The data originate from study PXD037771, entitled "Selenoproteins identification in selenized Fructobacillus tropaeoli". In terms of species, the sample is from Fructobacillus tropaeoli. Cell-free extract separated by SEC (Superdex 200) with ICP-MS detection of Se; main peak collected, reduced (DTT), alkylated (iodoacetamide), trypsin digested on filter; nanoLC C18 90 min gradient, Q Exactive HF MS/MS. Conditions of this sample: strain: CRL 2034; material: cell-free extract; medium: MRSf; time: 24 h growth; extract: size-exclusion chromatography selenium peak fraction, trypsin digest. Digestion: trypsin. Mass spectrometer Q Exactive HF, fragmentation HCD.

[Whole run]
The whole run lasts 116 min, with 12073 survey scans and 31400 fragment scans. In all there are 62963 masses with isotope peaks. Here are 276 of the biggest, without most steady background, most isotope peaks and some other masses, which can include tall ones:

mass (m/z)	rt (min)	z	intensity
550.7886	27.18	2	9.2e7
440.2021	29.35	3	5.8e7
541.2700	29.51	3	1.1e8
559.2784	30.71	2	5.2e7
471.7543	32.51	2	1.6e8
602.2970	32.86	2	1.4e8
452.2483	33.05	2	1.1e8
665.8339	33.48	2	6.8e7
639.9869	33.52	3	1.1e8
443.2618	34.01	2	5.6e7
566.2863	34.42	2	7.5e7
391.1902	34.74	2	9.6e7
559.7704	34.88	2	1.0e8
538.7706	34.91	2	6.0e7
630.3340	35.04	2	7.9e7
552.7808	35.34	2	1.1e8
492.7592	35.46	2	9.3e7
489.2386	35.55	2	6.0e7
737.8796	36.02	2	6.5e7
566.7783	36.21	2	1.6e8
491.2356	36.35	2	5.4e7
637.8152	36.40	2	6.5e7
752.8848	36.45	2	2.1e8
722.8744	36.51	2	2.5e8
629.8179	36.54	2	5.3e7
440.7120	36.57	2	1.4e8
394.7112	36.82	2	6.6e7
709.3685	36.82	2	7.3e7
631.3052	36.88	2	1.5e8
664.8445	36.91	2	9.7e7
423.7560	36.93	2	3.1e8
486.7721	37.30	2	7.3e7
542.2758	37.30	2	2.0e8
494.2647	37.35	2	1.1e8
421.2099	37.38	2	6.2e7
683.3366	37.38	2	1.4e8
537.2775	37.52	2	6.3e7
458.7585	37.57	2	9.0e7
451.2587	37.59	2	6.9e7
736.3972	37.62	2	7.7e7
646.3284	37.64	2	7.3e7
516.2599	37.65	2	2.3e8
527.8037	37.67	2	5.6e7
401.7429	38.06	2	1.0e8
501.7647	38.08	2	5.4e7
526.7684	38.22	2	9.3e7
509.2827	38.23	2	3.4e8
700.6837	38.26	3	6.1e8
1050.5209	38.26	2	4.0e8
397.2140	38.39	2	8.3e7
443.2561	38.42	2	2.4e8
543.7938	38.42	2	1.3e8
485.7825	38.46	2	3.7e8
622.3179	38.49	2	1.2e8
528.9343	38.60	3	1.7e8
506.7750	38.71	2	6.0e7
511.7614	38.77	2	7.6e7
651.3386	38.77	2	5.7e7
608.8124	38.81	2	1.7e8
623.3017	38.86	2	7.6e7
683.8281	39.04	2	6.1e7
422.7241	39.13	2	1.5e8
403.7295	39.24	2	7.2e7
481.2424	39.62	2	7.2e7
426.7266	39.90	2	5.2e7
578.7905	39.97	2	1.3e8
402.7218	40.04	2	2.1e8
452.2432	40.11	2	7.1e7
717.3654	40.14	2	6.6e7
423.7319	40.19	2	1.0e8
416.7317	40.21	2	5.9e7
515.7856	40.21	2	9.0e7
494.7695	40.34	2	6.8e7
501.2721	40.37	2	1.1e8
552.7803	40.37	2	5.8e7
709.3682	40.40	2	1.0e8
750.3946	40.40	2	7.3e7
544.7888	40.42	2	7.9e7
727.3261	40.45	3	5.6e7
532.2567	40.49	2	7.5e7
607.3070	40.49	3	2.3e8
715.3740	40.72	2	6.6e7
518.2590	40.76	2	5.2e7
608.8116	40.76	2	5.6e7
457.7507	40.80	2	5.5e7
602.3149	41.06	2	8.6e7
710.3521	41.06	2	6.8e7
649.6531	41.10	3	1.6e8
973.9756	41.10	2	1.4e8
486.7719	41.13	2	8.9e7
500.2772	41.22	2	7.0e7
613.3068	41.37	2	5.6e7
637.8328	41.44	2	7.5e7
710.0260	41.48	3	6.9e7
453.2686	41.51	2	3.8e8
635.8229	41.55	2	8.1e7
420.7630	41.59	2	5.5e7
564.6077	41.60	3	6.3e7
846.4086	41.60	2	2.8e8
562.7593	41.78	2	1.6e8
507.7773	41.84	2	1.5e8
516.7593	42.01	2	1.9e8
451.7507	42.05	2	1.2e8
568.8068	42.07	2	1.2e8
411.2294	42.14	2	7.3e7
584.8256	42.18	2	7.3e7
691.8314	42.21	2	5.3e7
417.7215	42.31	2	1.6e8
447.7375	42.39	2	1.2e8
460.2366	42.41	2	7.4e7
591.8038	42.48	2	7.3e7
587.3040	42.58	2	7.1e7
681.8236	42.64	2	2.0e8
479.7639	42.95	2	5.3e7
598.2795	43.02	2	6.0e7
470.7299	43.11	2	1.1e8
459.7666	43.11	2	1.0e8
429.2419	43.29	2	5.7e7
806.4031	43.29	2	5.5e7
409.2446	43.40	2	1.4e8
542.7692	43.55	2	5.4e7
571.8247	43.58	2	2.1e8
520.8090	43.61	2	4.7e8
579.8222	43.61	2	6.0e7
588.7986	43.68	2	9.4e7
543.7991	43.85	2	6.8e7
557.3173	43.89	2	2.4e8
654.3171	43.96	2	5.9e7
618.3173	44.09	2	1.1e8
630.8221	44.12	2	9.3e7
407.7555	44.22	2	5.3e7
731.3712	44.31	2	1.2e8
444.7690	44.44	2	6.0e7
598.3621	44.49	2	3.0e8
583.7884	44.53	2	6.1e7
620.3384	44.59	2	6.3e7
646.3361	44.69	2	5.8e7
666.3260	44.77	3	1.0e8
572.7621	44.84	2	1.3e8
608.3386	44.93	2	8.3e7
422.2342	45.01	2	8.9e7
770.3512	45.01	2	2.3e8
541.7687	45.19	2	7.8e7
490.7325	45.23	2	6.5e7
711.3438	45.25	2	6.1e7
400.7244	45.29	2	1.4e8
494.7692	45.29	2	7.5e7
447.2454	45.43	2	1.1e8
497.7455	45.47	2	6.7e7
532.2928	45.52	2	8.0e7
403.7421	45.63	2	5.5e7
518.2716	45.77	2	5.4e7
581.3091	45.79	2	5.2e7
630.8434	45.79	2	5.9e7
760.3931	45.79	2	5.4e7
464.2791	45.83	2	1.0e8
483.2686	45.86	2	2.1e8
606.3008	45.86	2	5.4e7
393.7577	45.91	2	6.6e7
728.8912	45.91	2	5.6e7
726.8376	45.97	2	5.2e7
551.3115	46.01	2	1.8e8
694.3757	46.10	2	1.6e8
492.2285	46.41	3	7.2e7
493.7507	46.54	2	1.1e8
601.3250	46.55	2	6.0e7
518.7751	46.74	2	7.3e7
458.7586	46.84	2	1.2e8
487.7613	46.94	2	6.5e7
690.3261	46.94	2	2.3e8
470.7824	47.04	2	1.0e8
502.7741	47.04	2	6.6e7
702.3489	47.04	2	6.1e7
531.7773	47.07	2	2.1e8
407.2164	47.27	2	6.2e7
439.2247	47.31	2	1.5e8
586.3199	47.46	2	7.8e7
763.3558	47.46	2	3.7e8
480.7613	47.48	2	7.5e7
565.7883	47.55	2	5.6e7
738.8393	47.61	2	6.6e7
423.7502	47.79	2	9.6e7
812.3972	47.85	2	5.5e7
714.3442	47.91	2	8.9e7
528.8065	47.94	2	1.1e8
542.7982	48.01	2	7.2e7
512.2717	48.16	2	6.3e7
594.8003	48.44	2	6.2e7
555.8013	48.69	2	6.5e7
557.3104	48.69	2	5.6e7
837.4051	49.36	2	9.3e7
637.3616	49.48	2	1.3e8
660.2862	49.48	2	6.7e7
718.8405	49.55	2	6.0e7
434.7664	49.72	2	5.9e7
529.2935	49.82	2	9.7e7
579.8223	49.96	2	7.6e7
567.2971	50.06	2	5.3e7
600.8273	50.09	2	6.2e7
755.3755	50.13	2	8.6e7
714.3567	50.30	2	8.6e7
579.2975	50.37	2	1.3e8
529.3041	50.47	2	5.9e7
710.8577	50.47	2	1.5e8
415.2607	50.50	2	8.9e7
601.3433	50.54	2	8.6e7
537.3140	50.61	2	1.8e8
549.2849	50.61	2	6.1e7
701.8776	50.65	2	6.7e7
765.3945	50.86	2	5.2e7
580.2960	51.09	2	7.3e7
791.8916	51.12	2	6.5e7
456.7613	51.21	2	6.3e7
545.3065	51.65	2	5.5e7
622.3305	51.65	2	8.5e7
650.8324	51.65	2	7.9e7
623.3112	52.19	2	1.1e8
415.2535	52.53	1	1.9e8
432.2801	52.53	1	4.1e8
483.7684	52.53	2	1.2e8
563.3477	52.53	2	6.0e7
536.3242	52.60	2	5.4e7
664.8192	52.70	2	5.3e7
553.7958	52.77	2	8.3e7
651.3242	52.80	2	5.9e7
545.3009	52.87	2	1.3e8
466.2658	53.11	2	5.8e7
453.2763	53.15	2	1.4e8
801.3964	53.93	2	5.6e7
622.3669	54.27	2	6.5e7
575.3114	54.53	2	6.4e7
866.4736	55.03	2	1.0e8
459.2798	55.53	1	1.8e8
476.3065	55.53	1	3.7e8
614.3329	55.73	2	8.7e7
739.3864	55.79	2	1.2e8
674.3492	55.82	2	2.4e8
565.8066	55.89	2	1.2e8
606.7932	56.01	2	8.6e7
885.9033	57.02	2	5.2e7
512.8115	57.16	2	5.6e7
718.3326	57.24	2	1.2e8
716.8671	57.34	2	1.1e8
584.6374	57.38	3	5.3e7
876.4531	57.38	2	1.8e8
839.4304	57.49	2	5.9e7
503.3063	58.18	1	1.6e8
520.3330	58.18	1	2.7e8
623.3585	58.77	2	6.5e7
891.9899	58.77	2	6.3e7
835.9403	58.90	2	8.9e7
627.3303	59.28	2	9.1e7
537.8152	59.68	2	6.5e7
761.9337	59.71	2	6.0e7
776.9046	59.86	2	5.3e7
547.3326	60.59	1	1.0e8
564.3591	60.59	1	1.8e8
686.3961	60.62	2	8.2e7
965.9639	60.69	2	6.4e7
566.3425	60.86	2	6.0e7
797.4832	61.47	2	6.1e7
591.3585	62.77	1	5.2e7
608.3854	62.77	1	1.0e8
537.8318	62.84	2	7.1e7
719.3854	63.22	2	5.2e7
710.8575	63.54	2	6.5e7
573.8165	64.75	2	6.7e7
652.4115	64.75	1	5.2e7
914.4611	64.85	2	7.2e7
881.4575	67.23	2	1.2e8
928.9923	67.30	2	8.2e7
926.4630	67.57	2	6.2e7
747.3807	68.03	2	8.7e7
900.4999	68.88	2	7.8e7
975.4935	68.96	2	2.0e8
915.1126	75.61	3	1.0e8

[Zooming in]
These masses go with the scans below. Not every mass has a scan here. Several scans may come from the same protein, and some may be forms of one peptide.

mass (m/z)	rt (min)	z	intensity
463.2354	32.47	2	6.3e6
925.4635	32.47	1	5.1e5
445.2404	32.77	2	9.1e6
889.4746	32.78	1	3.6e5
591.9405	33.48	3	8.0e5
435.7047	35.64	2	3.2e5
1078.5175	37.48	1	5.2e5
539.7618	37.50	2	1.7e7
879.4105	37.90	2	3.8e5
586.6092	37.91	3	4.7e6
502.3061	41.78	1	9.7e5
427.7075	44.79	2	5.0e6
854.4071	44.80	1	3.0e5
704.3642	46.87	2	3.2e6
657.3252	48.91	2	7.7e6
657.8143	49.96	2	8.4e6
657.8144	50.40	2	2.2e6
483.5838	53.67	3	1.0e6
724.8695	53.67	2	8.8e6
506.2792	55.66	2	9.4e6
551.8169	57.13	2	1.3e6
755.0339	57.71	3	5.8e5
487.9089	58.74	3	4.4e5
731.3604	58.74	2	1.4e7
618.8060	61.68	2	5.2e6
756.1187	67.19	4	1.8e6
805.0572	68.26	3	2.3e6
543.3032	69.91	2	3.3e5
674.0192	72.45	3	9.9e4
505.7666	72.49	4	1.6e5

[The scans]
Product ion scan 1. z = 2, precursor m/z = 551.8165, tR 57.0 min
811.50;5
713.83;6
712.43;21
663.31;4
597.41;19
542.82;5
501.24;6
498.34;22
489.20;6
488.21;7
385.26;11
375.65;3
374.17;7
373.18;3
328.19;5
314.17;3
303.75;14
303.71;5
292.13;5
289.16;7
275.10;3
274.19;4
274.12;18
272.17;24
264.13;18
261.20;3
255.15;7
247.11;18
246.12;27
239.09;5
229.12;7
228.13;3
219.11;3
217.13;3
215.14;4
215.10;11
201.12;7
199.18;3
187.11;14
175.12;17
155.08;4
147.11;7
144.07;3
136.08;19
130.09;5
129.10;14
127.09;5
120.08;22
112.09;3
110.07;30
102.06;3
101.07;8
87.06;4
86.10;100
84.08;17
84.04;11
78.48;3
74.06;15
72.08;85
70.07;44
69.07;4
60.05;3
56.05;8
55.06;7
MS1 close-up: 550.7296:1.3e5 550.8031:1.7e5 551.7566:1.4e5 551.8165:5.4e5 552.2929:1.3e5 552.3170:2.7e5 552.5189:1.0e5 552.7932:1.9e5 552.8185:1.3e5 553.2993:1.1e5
Suggested sequence: QYVDVLIPR (very strong)
Source protein: Gamma-glutamyl phosphate reductase (proA, A0ABM9MTB7)
Fragment annotation: 175.12: y1, 272.17: y2, 385.26: y3, 498.34: y4, 597.41: y5, 712.43: y6, 811.50: y7, 292.13: b2, 255.15: y2-NH3, 274.12: b2-H2O, 275.10: b2-NH3, 373.18: b3-H2O, 374.17: b3-NH3, 488.21: b4-H2O, 489.20: b4-NH3, 101.07: a1, 264.13: a2, 542.82: precursor-H2O 2+, 187.11: int VD-CO, 215.10: int VD, 314.17: int VDV, 328.19: int DVL, 70.07: imm P, 72.08: imm V, 84.04: imm Q-NH3, 86.10: imm L/I, 112.09: imm R-NH3, 136.08: imm Y

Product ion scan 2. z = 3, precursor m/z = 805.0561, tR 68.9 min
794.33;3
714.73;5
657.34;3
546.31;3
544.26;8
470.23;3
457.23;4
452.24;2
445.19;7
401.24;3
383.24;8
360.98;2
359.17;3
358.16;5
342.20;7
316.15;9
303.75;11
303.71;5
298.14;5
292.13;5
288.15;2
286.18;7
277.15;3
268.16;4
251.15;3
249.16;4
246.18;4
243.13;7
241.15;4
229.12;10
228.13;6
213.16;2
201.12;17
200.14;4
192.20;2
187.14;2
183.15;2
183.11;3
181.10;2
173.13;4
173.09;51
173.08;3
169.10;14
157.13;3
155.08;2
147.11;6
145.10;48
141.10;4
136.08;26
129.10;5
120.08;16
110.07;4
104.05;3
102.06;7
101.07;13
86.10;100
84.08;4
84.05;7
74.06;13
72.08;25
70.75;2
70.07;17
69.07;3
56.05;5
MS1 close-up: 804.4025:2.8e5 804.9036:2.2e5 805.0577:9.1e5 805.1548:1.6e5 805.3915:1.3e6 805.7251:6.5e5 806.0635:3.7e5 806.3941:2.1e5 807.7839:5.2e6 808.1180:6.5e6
Suggested sequence: TALSDIEVIYQDDEGAFYHVK (strong)
Source protein: Valine--tRNA ligase (valS, A0A3F3GZL7)
Fragment annotation: 147.11: y1, 74.06: y1 2+, 246.18: y2, 383.24: y3, 546.31: y4, 173.09: b2, 286.18: b3, 129.10: y1-H2O, 155.08: b2-H2O, 268.16: b3-H2O, 470.23: b5-H2O, 145.10: a2, 173.13: int LS-CO, 183.11: int LS-H2O, 201.12: int LS, 213.16: int VI, 229.12: int DI, 243.13: int IE, 249.16: int IY-CO, 277.15: int IY, 292.13: int YQ, 298.14: int LSD-H2O, 316.15: int LSD, 342.20: int IEV, 358.16: int DIE, 445.19: int SDIE, 457.23: int DIEV, 72.08: imm V, 84.05: imm E-H2O, 84.08: imm K-NH3, 86.10: imm L/I, 101.07: imm Q, 102.06: imm E, 110.07: imm H, 120.08: imm F, 136.08: imm Y

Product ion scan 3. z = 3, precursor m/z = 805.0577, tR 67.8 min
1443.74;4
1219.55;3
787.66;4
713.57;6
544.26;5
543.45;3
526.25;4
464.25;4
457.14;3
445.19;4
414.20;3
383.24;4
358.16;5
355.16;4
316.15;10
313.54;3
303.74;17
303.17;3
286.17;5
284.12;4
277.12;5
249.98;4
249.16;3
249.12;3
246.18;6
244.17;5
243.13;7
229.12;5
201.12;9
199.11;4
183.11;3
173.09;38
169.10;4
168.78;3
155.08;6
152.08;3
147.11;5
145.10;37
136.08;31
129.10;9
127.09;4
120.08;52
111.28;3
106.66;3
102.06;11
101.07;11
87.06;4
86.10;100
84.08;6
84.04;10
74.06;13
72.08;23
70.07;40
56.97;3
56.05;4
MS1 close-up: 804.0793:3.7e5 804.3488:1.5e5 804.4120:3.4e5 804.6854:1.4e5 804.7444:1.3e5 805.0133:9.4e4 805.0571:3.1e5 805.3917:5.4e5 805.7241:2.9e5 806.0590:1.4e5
The same precursor as scan 2. The peaks in common include scan 2's b2, b3, y1, y1 2+, y2 and y3.
Suggested sequence: TALSDIEVIYQDDEGAFYHVK (strong)
Source protein: Valine--tRNA ligase (valS, A0A3F3GZL7)
Fragment annotation: 147.11: y1, 74.06: y1 2+, 246.18: y2, 383.24: y3, 173.09: b2, 286.17: b3, 129.10: y1-H2O, 155.08: b2-H2O, 145.10: a2, 183.11: int LS-H2O, 201.12: int LS, 229.12: int DI, 243.13: int IE, 316.15: int LSD, 445.19: int SDIE, 72.08: imm V, 84.04: imm E-H2O, 84.08: imm K-NH3, 86.10: imm L/I, 101.07: imm Q, 102.06: imm E, 120.08: imm F, 136.08: imm Y

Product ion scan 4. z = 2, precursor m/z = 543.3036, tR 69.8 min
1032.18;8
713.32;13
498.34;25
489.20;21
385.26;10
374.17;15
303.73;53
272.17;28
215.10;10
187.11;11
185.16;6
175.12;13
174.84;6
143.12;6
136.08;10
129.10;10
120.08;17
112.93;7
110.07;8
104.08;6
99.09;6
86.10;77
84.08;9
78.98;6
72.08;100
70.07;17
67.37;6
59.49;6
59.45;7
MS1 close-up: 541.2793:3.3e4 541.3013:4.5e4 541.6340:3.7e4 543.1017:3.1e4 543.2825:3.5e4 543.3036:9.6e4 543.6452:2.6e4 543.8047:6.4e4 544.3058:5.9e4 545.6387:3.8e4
Relative to scan 1, this peptide measures about 17.03 Da lighter. The peaks in common include scan 1's y1, y2, y3 and y4.
Suggested sequence: (pyro)-QYVDVLIPR (very strong)
Source protein: Gamma-glutamyl phosphate reductase (proA, A0ABM9MTB7)
Fragment annotation: 175.12: y1, 272.17: y2, 385.26: y3, 498.34: y4, 374.17: b3, 489.20: b4, 187.11: int VD-CO, 215.10: int VD, 70.07: imm P, 72.08: imm V, 86.10: imm L/I, 136.08: imm Y

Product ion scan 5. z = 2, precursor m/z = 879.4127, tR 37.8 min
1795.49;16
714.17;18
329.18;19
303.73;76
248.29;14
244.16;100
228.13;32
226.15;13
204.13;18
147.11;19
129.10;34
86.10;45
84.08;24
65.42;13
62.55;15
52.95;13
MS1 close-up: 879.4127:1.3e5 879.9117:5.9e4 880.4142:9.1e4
Suggested sequence: INTMTEDAHLNENAGK (strong)
Source protein: Valine--tRNA ligase (valS, A0A3F3GZL7)
Fragment annotation: 147.11: y1, 204.13: y2, 228.13: b2, 329.18: b3, 129.10: y1-H2O, 84.08: imm K-NH3, 86.10: imm L/I

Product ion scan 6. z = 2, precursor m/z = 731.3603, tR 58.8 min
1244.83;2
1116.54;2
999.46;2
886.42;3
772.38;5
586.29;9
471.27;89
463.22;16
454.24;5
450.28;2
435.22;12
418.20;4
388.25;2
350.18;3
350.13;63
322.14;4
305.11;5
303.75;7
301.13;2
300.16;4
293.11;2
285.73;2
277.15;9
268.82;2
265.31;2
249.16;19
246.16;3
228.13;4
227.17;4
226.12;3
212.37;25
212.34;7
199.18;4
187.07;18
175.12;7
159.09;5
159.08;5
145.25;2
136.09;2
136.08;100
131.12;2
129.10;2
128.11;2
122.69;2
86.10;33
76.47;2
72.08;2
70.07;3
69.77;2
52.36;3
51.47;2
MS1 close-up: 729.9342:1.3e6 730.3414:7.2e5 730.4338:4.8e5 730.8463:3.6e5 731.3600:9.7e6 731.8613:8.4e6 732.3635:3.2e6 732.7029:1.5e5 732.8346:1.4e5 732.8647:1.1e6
Suggested sequence: GEYIINWDPQAR (very strong)
Source protein: Valine--tRNA ligase (valS, A0A3F3GZL7)
Fragment annotation: 175.12: y1, 246.16: y2, 471.27: y4, 586.29: y5, 772.38: y6, 886.42: y7, 187.07: b2, 350.13: b3, 463.22: b4, 454.24: y4-NH3, 159.08: a2, 322.14: a3, 435.22: a4, 199.18: int II-CO, 226.12: int PQ, 227.17: int II, 228.13: int IN, 249.16: int YI-CO, 277.15: int YI, 293.11: int EY, 301.13: int NW, 70.07: imm P, 86.10: imm L/I, 136.08: imm Y, 159.09: imm W

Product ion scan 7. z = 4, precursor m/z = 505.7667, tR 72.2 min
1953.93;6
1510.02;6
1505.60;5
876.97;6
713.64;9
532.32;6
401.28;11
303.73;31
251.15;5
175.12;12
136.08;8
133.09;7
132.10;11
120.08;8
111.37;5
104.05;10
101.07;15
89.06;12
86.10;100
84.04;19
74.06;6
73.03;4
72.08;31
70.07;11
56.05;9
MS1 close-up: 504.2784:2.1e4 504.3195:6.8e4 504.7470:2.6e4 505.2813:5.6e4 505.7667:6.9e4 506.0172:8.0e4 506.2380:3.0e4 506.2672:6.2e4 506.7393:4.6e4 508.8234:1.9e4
Suggested sequence: LHLGHAWDTTLQDMLIR (strong)
Source protein: Valine--tRNA ligase (valS, A0A3F3GZL7)
Fragment annotation: 175.12: y1, 401.28: y3, 532.32: y4, 251.15: b2, 74.06: imm T, 84.04: imm Q-NH3, 86.10: imm L/I, 101.07: imm Q, 104.05: imm M

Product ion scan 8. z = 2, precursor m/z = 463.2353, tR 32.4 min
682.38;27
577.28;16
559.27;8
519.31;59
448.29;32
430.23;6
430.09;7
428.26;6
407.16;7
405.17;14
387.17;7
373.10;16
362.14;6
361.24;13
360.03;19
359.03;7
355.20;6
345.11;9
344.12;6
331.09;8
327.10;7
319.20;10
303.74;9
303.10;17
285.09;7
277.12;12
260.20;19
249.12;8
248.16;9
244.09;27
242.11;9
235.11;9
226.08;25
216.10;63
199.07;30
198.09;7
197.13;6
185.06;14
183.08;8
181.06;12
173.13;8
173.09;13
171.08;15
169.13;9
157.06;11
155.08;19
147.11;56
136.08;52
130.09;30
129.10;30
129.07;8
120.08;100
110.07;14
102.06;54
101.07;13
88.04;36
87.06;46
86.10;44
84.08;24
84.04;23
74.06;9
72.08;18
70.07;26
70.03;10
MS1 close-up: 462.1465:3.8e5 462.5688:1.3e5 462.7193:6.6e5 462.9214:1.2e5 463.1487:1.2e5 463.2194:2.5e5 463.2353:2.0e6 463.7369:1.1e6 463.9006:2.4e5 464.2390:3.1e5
Suggested sequence: NEYASTIK (very strong)
Source protein: Valine--tRNA ligase (valS, A0A3F3GZL7)
Fragment annotation: 147.11: y1, 260.20: y2, 361.24: y3, 519.31: y5, 682.38: y6, 244.09: b2, 407.16: b3, 129.10: y1-H2O, 130.09: y1-NH3, 226.08: b2-H2O, 87.06: a1, 216.10: a2, 74.06: imm T, 84.04: imm E-H2O, 84.08: imm K-NH3, 86.10: imm L/I, 102.06: imm E, 136.08: imm Y

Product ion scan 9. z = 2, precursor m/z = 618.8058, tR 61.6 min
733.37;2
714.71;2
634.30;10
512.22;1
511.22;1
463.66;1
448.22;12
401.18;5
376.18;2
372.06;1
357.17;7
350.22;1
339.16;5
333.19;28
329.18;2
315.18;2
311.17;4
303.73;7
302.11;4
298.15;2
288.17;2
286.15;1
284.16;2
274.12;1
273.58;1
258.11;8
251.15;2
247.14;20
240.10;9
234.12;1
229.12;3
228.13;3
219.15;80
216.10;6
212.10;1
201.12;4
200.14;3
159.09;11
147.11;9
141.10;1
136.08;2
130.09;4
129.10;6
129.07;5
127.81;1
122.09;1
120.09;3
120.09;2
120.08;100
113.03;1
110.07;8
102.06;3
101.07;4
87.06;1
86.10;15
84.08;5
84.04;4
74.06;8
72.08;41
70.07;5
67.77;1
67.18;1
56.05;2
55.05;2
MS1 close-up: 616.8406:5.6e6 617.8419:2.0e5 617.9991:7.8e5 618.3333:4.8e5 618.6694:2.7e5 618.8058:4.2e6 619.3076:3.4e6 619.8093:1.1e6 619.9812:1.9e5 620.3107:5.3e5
Suggested sequence: FVEQVWDWK (very strong)
Source protein: Valine--tRNA ligase (valS, A0A3F3GZL7)
Fragment annotation: 147.11: y1, 333.19: y2, 448.22: y3, 634.30: y4, 733.37: y5, 247.14: b2, 376.18: b3, 129.10: y1-H2O, 130.09: y1-NH3, 315.18: y2-H2O, 219.15: a2, 200.14: int QV-CO, 201.12: int VE-CO, 228.13: int QV, 229.12: int VE, 240.10: int EQ-H2O, 258.11: int EQ, 274.12: int WD-CO, 302.11: int WD, 339.16: int VEQ-H2O, 357.17: int VEQ, 401.18: int VWD, 72.08: imm V, 84.04: imm E-H2O, 84.08: imm K-NH3, 101.07: imm Q, 102.06: imm E, 120.08: imm F, 159.09: imm W

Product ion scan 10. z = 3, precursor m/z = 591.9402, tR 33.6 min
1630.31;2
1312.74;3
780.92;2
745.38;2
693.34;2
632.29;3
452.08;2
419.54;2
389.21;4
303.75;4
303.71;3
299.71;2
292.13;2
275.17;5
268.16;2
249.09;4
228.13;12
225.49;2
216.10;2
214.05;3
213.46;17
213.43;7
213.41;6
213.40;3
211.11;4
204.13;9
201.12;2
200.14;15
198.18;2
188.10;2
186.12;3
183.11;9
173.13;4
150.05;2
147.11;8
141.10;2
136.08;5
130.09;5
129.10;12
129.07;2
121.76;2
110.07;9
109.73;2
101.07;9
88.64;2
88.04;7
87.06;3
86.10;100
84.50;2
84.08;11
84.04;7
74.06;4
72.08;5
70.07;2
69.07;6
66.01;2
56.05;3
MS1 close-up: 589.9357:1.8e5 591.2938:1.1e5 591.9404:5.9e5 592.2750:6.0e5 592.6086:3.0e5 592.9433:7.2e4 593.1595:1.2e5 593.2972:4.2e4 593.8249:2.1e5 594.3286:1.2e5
Against scan 5, this peptide measures about 15.99 Da heavier. Shared peaks include scan 5's b2, y1 and y2.
Suggested sequence: INTM(ox)TEDAHLNENAGK (strong)
Source protein: Valine--tRNA ligase (valS, A0A3F3GZL7)
Fragment annotation: 147.11: y1, 74.06: y1 2+, 204.13: y2, 275.17: y3, 389.21: y4, 632.29: y6, 745.38: y7, 228.13: b2, 129.10: y1-H2O, 130.09: y1-NH3, 186.12: y2-H2O, 211.11: b2-NH3, 200.14: a2, 101.07: int AG-CO, 129.07: int AG, 188.10: int NT-CO, 216.10: int NT, 249.09: int TM(ox), 84.04: imm E-H2O, 84.08: imm K-NH3, 86.10: imm L/I, 87.06: imm N, 88.04: imm D, 110.07: imm H

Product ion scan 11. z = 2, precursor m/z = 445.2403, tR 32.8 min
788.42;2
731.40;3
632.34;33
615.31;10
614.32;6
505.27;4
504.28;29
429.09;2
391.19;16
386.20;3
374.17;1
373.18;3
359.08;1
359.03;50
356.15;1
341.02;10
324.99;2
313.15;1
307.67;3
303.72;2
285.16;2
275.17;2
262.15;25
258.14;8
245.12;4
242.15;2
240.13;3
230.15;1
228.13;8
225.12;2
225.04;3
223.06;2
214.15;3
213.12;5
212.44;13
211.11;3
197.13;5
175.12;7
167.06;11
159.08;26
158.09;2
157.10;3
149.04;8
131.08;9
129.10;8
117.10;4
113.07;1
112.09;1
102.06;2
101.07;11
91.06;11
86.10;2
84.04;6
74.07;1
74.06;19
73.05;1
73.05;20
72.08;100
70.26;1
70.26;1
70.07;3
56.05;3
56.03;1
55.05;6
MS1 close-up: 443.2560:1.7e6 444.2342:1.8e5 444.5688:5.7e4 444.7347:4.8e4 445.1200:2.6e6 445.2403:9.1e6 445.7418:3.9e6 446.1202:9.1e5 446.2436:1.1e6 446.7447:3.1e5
Suggested sequence: TGVQIESR (very strong)
Source protein: Valine--tRNA ligase (valS, A0A3F3GZL7)
Fragment annotation: 175.12: y1, 262.15: y2, 391.19: y3, 504.28: y4, 632.34: y5, 731.40: y6, 788.42: y7, 159.08: b2, 258.14: b3, 386.20: b4, 158.09: y1-NH3, 245.12: y2-NH3, 373.18: y3-H2O, 374.17: y3-NH3, 614.32: y5-H2O, 615.31: y5-NH3, 307.67: y5-H2O 2+, 240.13: b3-H2O, 74.06: a1, 131.08: a2, 230.15: a3, 129.10: int GV-CO, 157.10: int GV, 214.15: int QI-CO, 228.13: int VQ, 242.15: int QI, 285.16: int GVQ, 72.08: imm V, 84.04: imm E-H2O, 86.10: imm L/I, 101.07: imm Q, 102.06: imm E, 112.09: imm R-NH3

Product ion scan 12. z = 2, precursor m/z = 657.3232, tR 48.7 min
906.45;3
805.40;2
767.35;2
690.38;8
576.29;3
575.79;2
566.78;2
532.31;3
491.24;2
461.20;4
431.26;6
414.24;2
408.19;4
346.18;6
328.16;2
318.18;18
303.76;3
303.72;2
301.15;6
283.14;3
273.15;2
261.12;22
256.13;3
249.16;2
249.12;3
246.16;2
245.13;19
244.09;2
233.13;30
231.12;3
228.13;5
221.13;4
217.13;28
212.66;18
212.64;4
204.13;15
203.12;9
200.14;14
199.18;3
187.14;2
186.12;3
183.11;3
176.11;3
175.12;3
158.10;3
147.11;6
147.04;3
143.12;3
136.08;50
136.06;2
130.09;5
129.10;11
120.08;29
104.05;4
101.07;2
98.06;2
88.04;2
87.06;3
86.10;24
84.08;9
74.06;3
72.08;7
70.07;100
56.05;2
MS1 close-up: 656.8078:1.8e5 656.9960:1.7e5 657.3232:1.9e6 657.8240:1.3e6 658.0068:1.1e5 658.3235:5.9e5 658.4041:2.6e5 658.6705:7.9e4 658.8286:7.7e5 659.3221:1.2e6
Suggested sequence: YPFTDGTTLNGK (very strong)
Source protein: Valine--tRNA ligase (valS, A0A3F3GZL7)
Fragment annotation: 147.11: y1, 204.13: y2, 318.18: y3, 431.26: y4, 532.31: y5, 690.38: y7, 805.40: y8, 906.45: y9, 575.79: y11 2+, 261.12: b2, 408.19: b3, 129.10: y1-H2O, 130.09: y1-NH3, 186.12: y2-H2O, 301.15: y3-NH3, 414.24: y4-NH3, 566.78: y11-H2O 2+, 233.13: a2, 200.14: int LN-CO, 217.13: int PF-CO, 221.13: int FT-CO, 228.13: int LN, 245.13: int PF, 249.12: int FT, 328.16: int PFT-H2O, 346.18: int PFT, 461.20: int PFTD, 70.07: imm P, 74.06: imm T, 84.08: imm K-NH3, 86.10: imm L/I, 87.06: imm N, 88.04: imm D, 120.08: imm F, 136.08: imm Y, 576.29: y11 2+ iso1

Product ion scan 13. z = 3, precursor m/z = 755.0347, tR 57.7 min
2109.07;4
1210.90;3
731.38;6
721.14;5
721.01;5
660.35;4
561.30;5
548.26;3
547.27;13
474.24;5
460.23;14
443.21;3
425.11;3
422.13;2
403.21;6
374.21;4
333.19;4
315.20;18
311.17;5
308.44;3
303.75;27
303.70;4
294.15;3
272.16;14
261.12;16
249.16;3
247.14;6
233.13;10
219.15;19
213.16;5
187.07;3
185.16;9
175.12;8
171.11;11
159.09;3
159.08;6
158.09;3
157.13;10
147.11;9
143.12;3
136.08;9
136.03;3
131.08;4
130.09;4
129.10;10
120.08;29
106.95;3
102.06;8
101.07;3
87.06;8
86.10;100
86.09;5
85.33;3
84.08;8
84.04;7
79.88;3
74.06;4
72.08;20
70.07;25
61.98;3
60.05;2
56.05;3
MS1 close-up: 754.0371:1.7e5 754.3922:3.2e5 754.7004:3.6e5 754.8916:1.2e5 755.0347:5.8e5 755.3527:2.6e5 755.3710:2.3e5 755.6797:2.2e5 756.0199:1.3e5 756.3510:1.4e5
Suggested sequence: SAIMAANQTDLENATALSGPMR with an M+1 precursor (strong)
Source protein: Gamma-glutamyl phosphate reductase (proA, A0ABM9MTB7)
Fragment annotation: 175.12: y1, 460.23: y4, 547.27: y5, 660.35: y6, 731.38: y7, 159.08: b2, 272.16: b3, 403.21: b4, 474.24: b5, 158.09: y1-NH3, 443.21: y4-NH3, 60.05: a1, 131.08: a2, 70.07: imm P, 74.06: imm T, 84.04: imm E-H2O, 86.10: imm L/I, 87.06: imm N, 101.07: imm Q, 102.06: imm E

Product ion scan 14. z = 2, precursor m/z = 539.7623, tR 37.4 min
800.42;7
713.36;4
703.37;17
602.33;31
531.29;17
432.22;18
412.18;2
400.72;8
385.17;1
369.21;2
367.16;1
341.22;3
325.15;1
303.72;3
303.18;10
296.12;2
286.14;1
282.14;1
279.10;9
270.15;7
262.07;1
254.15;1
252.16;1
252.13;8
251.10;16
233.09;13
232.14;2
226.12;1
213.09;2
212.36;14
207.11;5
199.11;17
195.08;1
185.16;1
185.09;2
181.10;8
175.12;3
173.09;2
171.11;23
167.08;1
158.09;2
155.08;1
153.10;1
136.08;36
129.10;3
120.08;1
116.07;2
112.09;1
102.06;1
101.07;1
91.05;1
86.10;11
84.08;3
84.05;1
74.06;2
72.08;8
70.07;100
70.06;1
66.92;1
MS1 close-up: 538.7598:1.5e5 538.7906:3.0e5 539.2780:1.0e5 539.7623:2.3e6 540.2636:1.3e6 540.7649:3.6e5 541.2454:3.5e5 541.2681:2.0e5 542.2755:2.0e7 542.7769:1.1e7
Suggested sequence: YDPTAVEAGR (very strong)
Source protein: Valine--tRNA ligase (valS, A0A3F3GZL7)
Fragment annotation: 175.12: y1, 232.14: y2, 303.18: y3, 432.22: y4, 531.29: y5, 602.33: y6, 703.37: y7, 800.42: y8, 400.72: y8 2+, 279.10: b2, 158.09: y1-NH3, 251.10: a2, 155.08: int TA-H2O, 171.11: int AV, 173.09: int TA, 181.10: int PT-H2O, 185.09: int DP-CO, 199.11: int PT, 213.09: int DP, 252.13: int PTA-H2O, 270.15: int PTA, 369.21: int PTAV, 385.17: int DPTA, 70.07: imm P, 72.08: imm V, 74.06: imm T, 84.05: imm E-H2O, 102.06: imm E, 112.09: imm R-NH3, 136.08: imm Y

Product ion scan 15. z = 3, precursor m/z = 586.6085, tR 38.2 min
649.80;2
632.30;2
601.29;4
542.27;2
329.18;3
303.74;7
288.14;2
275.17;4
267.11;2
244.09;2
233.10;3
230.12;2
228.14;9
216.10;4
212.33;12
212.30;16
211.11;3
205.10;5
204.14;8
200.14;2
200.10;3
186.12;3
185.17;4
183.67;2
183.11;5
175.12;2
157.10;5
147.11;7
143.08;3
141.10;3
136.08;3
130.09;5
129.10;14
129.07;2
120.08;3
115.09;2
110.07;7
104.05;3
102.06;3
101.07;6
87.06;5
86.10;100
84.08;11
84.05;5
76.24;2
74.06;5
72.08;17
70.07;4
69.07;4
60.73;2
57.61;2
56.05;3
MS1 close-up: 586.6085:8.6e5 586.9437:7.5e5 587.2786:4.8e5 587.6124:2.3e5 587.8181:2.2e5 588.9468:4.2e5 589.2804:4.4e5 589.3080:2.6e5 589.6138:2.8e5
The same neutral mass as scan 5, at another charge and at about the same time. The peaks in common include scan 5's b2, b3, y1 and y2.
Suggested sequence: INTMTEDAHLNENAGK (strong)
Source protein: Valine--tRNA ligase (valS, A0A3F3GZL7)
Fragment annotation: 147.11: y1, 74.06: y1 2+, 204.14: y2, 275.17: y3, 632.30: y6, 649.80: y12 2+, 228.14: b2, 329.18: b3, 129.10: y1-H2O, 130.09: y1-NH3, 186.12: y2-H2O, 211.11: b2-NH3, 200.14: a2, 101.07: int AG-CO, 129.07: int AG, 205.10: int TM-CO, 216.10: int NT, 233.10: int TM, 244.09: int NE, 84.05: imm E-H2O, 84.08: imm K-NH3, 86.10: imm L/I, 87.06: imm N, 102.06: imm E, 104.05: imm M, 110.07: imm H

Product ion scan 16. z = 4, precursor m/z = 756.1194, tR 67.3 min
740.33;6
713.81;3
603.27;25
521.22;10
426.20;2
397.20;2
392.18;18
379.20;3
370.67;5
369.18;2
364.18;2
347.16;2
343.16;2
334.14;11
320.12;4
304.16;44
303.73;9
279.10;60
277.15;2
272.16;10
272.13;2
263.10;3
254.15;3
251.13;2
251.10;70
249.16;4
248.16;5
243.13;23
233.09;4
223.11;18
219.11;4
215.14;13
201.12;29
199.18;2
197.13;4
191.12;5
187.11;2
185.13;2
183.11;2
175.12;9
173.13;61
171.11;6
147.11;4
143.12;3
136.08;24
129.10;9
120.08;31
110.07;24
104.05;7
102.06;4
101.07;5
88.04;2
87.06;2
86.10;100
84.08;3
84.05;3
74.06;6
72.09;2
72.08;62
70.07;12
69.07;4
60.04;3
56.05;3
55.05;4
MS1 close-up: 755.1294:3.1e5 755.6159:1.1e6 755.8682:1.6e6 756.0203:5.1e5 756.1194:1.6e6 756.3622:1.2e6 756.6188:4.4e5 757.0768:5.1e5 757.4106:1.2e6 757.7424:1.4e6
Suggested sequence: DYIEIATTRPETMFGDVAVAVHPSDER with an M+2 precursor (strong)
Source protein: Valine--tRNA ligase (valS, A0A3F3GZL7)
Fragment annotation: 175.12: y1, 304.16: y2, 603.27: y5, 740.33: y6, 370.67: y6 2+, 279.10: b2, 392.18: b3, 521.22: b4, 88.04: a1, 251.10: a2, 364.18: a3, 143.12: int VA-CO, 171.11: int VA, 185.13: int IA, 215.14: int IE-CO, 243.13: int IE, 249.16: int YI-CO, 272.13: int GDV, 277.15: int YI, 320.12: int FGD, 343.16: int GDVA, 60.04: imm S, 70.07: imm P, 72.08: imm V, 74.06: imm T, 84.05: imm E-H2O, 86.10: imm L/I, 102.06: imm E, 104.05: imm M, 110.07: imm H, 120.08: imm F, 136.08: imm Y

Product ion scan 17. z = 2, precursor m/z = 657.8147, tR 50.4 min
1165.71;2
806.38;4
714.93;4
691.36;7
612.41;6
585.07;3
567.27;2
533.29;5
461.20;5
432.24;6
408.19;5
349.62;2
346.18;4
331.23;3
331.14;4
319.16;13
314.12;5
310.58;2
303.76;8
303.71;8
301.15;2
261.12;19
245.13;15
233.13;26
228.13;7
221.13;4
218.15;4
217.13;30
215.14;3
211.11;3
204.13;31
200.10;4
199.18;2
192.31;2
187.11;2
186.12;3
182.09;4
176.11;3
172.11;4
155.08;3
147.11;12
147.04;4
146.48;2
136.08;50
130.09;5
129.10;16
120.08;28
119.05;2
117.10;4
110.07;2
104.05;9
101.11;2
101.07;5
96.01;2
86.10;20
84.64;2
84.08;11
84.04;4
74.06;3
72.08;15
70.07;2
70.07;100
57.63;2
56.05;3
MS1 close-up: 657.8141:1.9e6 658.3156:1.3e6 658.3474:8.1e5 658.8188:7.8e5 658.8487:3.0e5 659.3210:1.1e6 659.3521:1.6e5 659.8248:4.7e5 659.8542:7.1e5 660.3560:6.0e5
Against scan 12, this peptide measures about 0.98 Da heavier. The peaks in common include scan 12's b2, b3, y1 and y2. Moved by the same mass: scan 12's y3 to 319.16, y4 to 432.24, y5 to 533.29, y7 to 691.36, y8 to 806.38.
Suggested sequence: YPFTDGTTLN(deam)GK (very strong)
Source protein: Valine--tRNA ligase (valS, A0A3F3GZL7)
Fragment annotation: 147.11: y1, 204.13: y2, 319.16: y3, 432.24: y4, 533.29: y5, 691.36: y7, 806.38: y8, 261.12: b2, 408.19: b3, 129.10: y1-H2O, 130.09: y1-NH3, 186.12: y2-H2O, 187.11: y2-NH3, 301.15: y3-H2O, 567.27: y11-H2O 2+, 233.13: a2, 215.14: int TL, 217.13: int PF-CO, 245.13: int PF, 346.18: int PFT, 461.20: int PFTD, 70.07: imm P, 74.06: imm T, 84.08: imm K-NH3, 86.10: imm L/I, 101.11: imm K, 120.08: imm F, 136.08: imm Y

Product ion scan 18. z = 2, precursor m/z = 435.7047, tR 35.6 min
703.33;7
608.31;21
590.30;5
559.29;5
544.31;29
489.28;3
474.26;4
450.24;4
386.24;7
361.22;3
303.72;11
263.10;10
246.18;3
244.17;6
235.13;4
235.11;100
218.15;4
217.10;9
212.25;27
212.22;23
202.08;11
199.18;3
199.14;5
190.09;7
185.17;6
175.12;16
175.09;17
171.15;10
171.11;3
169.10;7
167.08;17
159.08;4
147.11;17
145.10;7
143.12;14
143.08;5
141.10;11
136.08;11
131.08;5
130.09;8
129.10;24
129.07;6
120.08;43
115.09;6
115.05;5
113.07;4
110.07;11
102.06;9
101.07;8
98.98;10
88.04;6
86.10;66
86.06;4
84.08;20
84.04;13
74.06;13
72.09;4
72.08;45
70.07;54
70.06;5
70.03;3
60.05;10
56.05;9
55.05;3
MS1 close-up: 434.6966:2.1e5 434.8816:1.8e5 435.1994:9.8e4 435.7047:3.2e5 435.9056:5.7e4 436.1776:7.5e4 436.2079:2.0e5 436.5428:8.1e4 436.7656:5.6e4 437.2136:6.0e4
Suggested sequence: DFGTGM(ox)VK (strong)
Source protein: Valine--tRNA ligase (valS, A0A3F3GZL7)
Fragment annotation: 147.11: y1, 246.18: y2, 450.24: y4, 608.31: y6, 263.10: b2, 129.10: y1-H2O, 130.09: y1-NH3, 386.24: y4-CH4SO, 544.31: y6-CH4SO, 590.30: y6-H2O, 88.04: a1, 235.11: a2, 72.08: imm V, 74.06: imm T, 84.08: imm K-NH3, 120.08: imm F

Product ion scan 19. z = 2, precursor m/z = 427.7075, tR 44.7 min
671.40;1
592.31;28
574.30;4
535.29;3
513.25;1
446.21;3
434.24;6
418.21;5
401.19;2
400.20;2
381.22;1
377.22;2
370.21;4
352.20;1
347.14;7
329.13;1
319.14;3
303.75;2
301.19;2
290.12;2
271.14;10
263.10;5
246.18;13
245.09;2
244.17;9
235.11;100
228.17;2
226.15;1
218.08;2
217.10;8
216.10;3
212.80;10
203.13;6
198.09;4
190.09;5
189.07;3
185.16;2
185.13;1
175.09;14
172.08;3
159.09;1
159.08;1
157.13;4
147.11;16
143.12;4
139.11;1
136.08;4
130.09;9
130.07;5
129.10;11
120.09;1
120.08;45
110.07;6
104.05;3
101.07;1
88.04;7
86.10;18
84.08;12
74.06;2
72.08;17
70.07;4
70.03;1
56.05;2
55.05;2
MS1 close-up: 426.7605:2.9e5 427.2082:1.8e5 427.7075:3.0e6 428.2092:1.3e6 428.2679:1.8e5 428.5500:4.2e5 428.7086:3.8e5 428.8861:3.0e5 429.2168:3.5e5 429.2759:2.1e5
Compared with scan 18, this peptide measures about 15.99 Da lighter. Shared peaks include scan 18's b2, y1 and y2. Moved by the same mass: that scan's y4 to 434.24, y6 to 592.31.
Suggested sequence: DFGTGMVK (very strong)
Source protein: Valine--tRNA ligase (valS, A0A3F3GZL7)
Fragment annotation: 147.11: y1, 246.18: y2, 377.22: y3, 434.24: y4, 535.29: y5, 592.31: y6, 263.10: b2, 129.10: y1-H2O, 130.09: y1-NH3, 228.17: y2-H2O, 574.30: y6-H2O, 245.09: b2-H2O, 88.04: a1, 235.11: a2, 159.08: int GT, 189.07: int GM, 198.09: int GTG-H2O, 216.10: int GTG, 290.12: int TGM, 347.14: int GTGM, 72.08: imm V, 74.06: imm T, 84.08: imm K-NH3, 104.05: imm M, 120.08: imm F

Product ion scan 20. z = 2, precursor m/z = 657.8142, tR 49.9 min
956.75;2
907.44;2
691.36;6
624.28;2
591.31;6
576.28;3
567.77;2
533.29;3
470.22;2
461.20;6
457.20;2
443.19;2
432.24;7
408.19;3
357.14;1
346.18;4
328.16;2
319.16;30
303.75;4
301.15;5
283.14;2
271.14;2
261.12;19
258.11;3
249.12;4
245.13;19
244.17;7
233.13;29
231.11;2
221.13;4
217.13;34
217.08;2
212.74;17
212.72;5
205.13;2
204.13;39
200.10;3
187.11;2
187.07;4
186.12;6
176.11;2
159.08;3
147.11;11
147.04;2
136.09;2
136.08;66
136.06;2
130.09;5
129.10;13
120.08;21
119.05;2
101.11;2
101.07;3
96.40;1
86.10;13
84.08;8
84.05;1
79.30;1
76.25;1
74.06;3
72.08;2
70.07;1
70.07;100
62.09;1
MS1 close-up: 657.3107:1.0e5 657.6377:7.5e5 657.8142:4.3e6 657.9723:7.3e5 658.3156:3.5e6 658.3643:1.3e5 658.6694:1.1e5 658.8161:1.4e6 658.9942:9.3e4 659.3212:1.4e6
The same precursor as scan 17 and at about the same time. The peaks in common include that scan's b2, b3, y1, y2, y3, y4, y5 and y7.
Suggested sequence: YPFTDGTTLN(deam)GK (very strong)
Source protein: Valine--tRNA ligase (valS, A0A3F3GZL7)
Fragment annotation: 147.11: y1, 204.13: y2, 319.16: y3, 432.24: y4, 533.29: y5, 691.36: y7, 907.44: y9, 576.28: y11 2+, 261.12: b2, 408.19: b3, 624.28: b5, 129.10: y1-H2O, 130.09: y1-NH3, 186.12: y2-H2O, 187.11: y2-NH3, 301.15: y3-H2O, 567.77: y11-NH3 2+, 233.13: a2, 159.08: int GT, 217.08: int TD, 217.13: int PF-CO, 221.13: int FT-CO, 231.11: int FT-H2O, 245.13: int PF, 249.12: int FT, 328.16: int PFT-H2O, 346.18: int PFT, 461.20: int PFTD, 70.07: imm P, 74.06: imm T, 84.08: imm K-NH3, 86.10: imm L/I, 101.11: imm K, 120.08: imm F, 136.08: imm Y

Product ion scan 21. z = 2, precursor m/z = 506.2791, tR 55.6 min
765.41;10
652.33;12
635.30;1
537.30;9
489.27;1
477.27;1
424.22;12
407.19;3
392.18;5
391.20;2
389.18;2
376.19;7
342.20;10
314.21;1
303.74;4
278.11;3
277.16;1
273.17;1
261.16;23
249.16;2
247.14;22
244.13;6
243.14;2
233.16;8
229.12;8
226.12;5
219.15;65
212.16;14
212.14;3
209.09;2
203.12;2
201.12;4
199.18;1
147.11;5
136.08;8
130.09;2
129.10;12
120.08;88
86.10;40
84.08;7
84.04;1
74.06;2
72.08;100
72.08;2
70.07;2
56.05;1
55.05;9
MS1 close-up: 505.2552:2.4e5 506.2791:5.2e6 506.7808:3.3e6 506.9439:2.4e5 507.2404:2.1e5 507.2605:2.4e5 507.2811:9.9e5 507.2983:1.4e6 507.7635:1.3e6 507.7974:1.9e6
Suggested sequence: VFIDLYNK (very strong)
Source protein: Valine--tRNA ligase (valS, A0A3F3GZL7)
Fragment annotation: 147.11: y1, 261.16: y2, 424.22: y3, 537.30: y4, 652.33: y5, 765.41: y6, 247.14: b2, 129.10: y1-H2O, 130.09: y1-NH3, 243.14: y2-H2O, 244.13: y2-NH3, 407.19: y3-NH3, 635.30: y5-NH3, 219.15: a2, 201.12: int ID-CO, 229.12: int ID, 249.16: int LY-CO, 277.16: int LY, 278.11: int YN, 342.20: int IDL, 376.19: int FID, 391.20: int LYN, 392.18: int DLY, 489.27: int FIDL, 72.08: imm V, 84.08: imm K-NH3, 86.10: imm L/I, 120.08: imm F, 136.08: imm Y

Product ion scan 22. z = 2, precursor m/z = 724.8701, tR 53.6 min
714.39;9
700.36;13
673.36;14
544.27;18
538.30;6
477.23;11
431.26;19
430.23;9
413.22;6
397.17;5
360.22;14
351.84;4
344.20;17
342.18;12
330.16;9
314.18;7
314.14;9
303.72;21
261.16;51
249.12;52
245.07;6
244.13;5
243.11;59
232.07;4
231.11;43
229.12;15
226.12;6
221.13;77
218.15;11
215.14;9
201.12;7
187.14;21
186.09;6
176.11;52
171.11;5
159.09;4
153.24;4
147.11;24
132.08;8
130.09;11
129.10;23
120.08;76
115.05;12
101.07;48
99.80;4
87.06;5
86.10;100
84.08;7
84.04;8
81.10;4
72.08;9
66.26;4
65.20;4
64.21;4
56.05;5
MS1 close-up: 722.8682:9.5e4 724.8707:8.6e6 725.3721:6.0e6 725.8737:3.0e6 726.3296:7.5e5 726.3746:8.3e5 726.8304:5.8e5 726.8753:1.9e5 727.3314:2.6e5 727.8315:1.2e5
Suggested sequence: FTLDEGLNQAVNK (very strong)
Source protein: Valine--tRNA ligase (valS, A0A3F3GZL7)
Fragment annotation: 147.11: y1, 261.16: y2, 360.22: y3, 431.26: y4, 673.36: y6, 544.27: y10 2+, 249.12: b2, 477.23: b4, 129.10: y1-H2O, 130.09: y1-NH3, 244.13: y2-NH3, 231.11: b2-H2O, 344.20: b3-H2O, 221.13: a2, 171.11: int GL, 187.14: int TL-CO, 201.12: int LD-CO, 215.14: int TL, 229.12: int LD, 245.07: int DE, 314.14: int NQA, 330.16: int TLD, 413.22: int GLNQ, 72.08: imm V, 84.04: imm E-H2O, 84.08: imm K-NH3, 86.10: imm L/I, 87.06: imm N, 101.07: imm Q, 120.08: imm F
Likely interfering peptide: GGQVLM(ox)FGVGGPDAK (2+), giving 115.05: b2, 218.15: y2, 243.11: b3, 342.18: b4, 430.23: y4, 700.36: y8

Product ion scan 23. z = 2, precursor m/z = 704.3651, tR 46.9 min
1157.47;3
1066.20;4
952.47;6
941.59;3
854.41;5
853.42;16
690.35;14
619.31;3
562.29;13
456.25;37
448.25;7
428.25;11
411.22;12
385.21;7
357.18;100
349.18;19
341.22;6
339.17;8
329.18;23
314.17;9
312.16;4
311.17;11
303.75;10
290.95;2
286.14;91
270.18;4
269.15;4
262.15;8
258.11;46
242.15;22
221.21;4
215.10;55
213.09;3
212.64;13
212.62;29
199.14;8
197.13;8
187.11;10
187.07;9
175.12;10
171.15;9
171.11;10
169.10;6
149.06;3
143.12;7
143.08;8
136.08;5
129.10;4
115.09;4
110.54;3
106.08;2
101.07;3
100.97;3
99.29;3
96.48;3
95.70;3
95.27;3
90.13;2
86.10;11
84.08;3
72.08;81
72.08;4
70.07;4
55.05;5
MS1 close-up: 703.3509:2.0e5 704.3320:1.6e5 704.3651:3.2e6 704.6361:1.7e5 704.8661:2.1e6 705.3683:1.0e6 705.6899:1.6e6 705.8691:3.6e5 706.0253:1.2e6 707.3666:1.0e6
Suggested sequence: VDAAVVYQNVSSR (very strong)
Source protein: Gamma-glutamyl phosphate reductase (proA, A0ABM9MTB7)
Fragment annotation: 175.12: y1, 262.15: y2, 349.18: y3, 448.25: y4, 562.29: y5, 690.35: y6, 853.42: y7, 215.10: b2, 286.14: b3, 357.18: b4, 456.25: b5, 339.17: b4-H2O, 187.11: a2, 329.18: a4, 428.25: a5, 115.09: int AA-CO, 143.08: int AA, 143.12: int AV-CO, 171.11: int AV, 171.15: int VV-CO, 187.07: int DA, 199.14: int VV, 242.15: int AAV, 258.11: int DAA, 270.18: int AVV, 341.22: int AAVV, 72.08: imm V, 101.07: imm Q, 136.08: imm Y

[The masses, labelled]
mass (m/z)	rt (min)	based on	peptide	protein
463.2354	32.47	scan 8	NEYASTIK	valS
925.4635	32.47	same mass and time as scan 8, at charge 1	NEYASTIK	valS
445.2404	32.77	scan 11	TGVQIESR	valS
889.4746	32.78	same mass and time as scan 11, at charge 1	TGVQIESR	valS
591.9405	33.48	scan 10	INTM(ox)TEDAHLNENAGK	valS
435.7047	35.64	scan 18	DFGTGM(ox)VK	valS
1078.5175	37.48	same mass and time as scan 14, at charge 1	YDPTAVEAGR	valS
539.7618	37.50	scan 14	YDPTAVEAGR	valS
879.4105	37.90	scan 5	INTMTEDAHLNENAGK	valS
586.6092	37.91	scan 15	INTMTEDAHLNENAGK	valS
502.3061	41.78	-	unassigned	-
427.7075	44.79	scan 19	DFGTGMVK	valS
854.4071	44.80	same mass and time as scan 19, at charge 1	DFGTGMVK	valS
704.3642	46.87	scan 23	VDAAVVYQNVSSR	proA
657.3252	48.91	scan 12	YPFTDGTTLNGK	valS
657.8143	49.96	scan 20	YPFTDGTTLN(deam)GK	valS
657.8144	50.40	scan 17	YPFTDGTTLN(deam)GK	valS
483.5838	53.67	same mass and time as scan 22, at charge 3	FTLDEGLNQAVNK	valS
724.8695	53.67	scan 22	FTLDEGLNQAVNK	valS
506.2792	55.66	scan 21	VFIDLYNK	valS
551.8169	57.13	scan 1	QYVDVLIPR	proA
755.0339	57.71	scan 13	SAIMAANQTDLENATALSGPMR with an M+1 precursor	proA
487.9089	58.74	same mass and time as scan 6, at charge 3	GEYIINWDPQAR	valS
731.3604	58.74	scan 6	GEYIINWDPQAR	valS
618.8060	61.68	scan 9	FVEQVWDWK	valS
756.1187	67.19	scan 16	DYIEIATTRPETMFGDVAVAVHPSDER with an M+2 precursor	valS
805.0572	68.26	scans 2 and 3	TALSDIEVIYQDDEGAFYHVK	valS
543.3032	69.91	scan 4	(pyro)-QYVDVLIPR	proA
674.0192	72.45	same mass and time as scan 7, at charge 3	LHLGHAWDTTLQDMLIR	valS
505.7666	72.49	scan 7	LHLGHAWDTTLQDMLIR	valS

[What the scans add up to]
- Scans 1, 4, 13 and 23: 3 peptides of Gamma-glutamyl phosphate reductase (proA, A0ABM9MTB7). These scans cover residues 43-64, 193-201 and 356-368 of its 414 residues.
- Scans 2, 3, 5, 6, 7, 8, 9, 10, 11, 12, 14, 15, 16, 17, 18, 19, 20, 21 and 22: 13 peptides of Valine--tRNA ligase (valS, A0A3F3GZL7). These scans cover residues 10-19, 58-74, 119-135, 152-172, 178-249, 278-285, 306-321 and 360-367 of its 893 residues.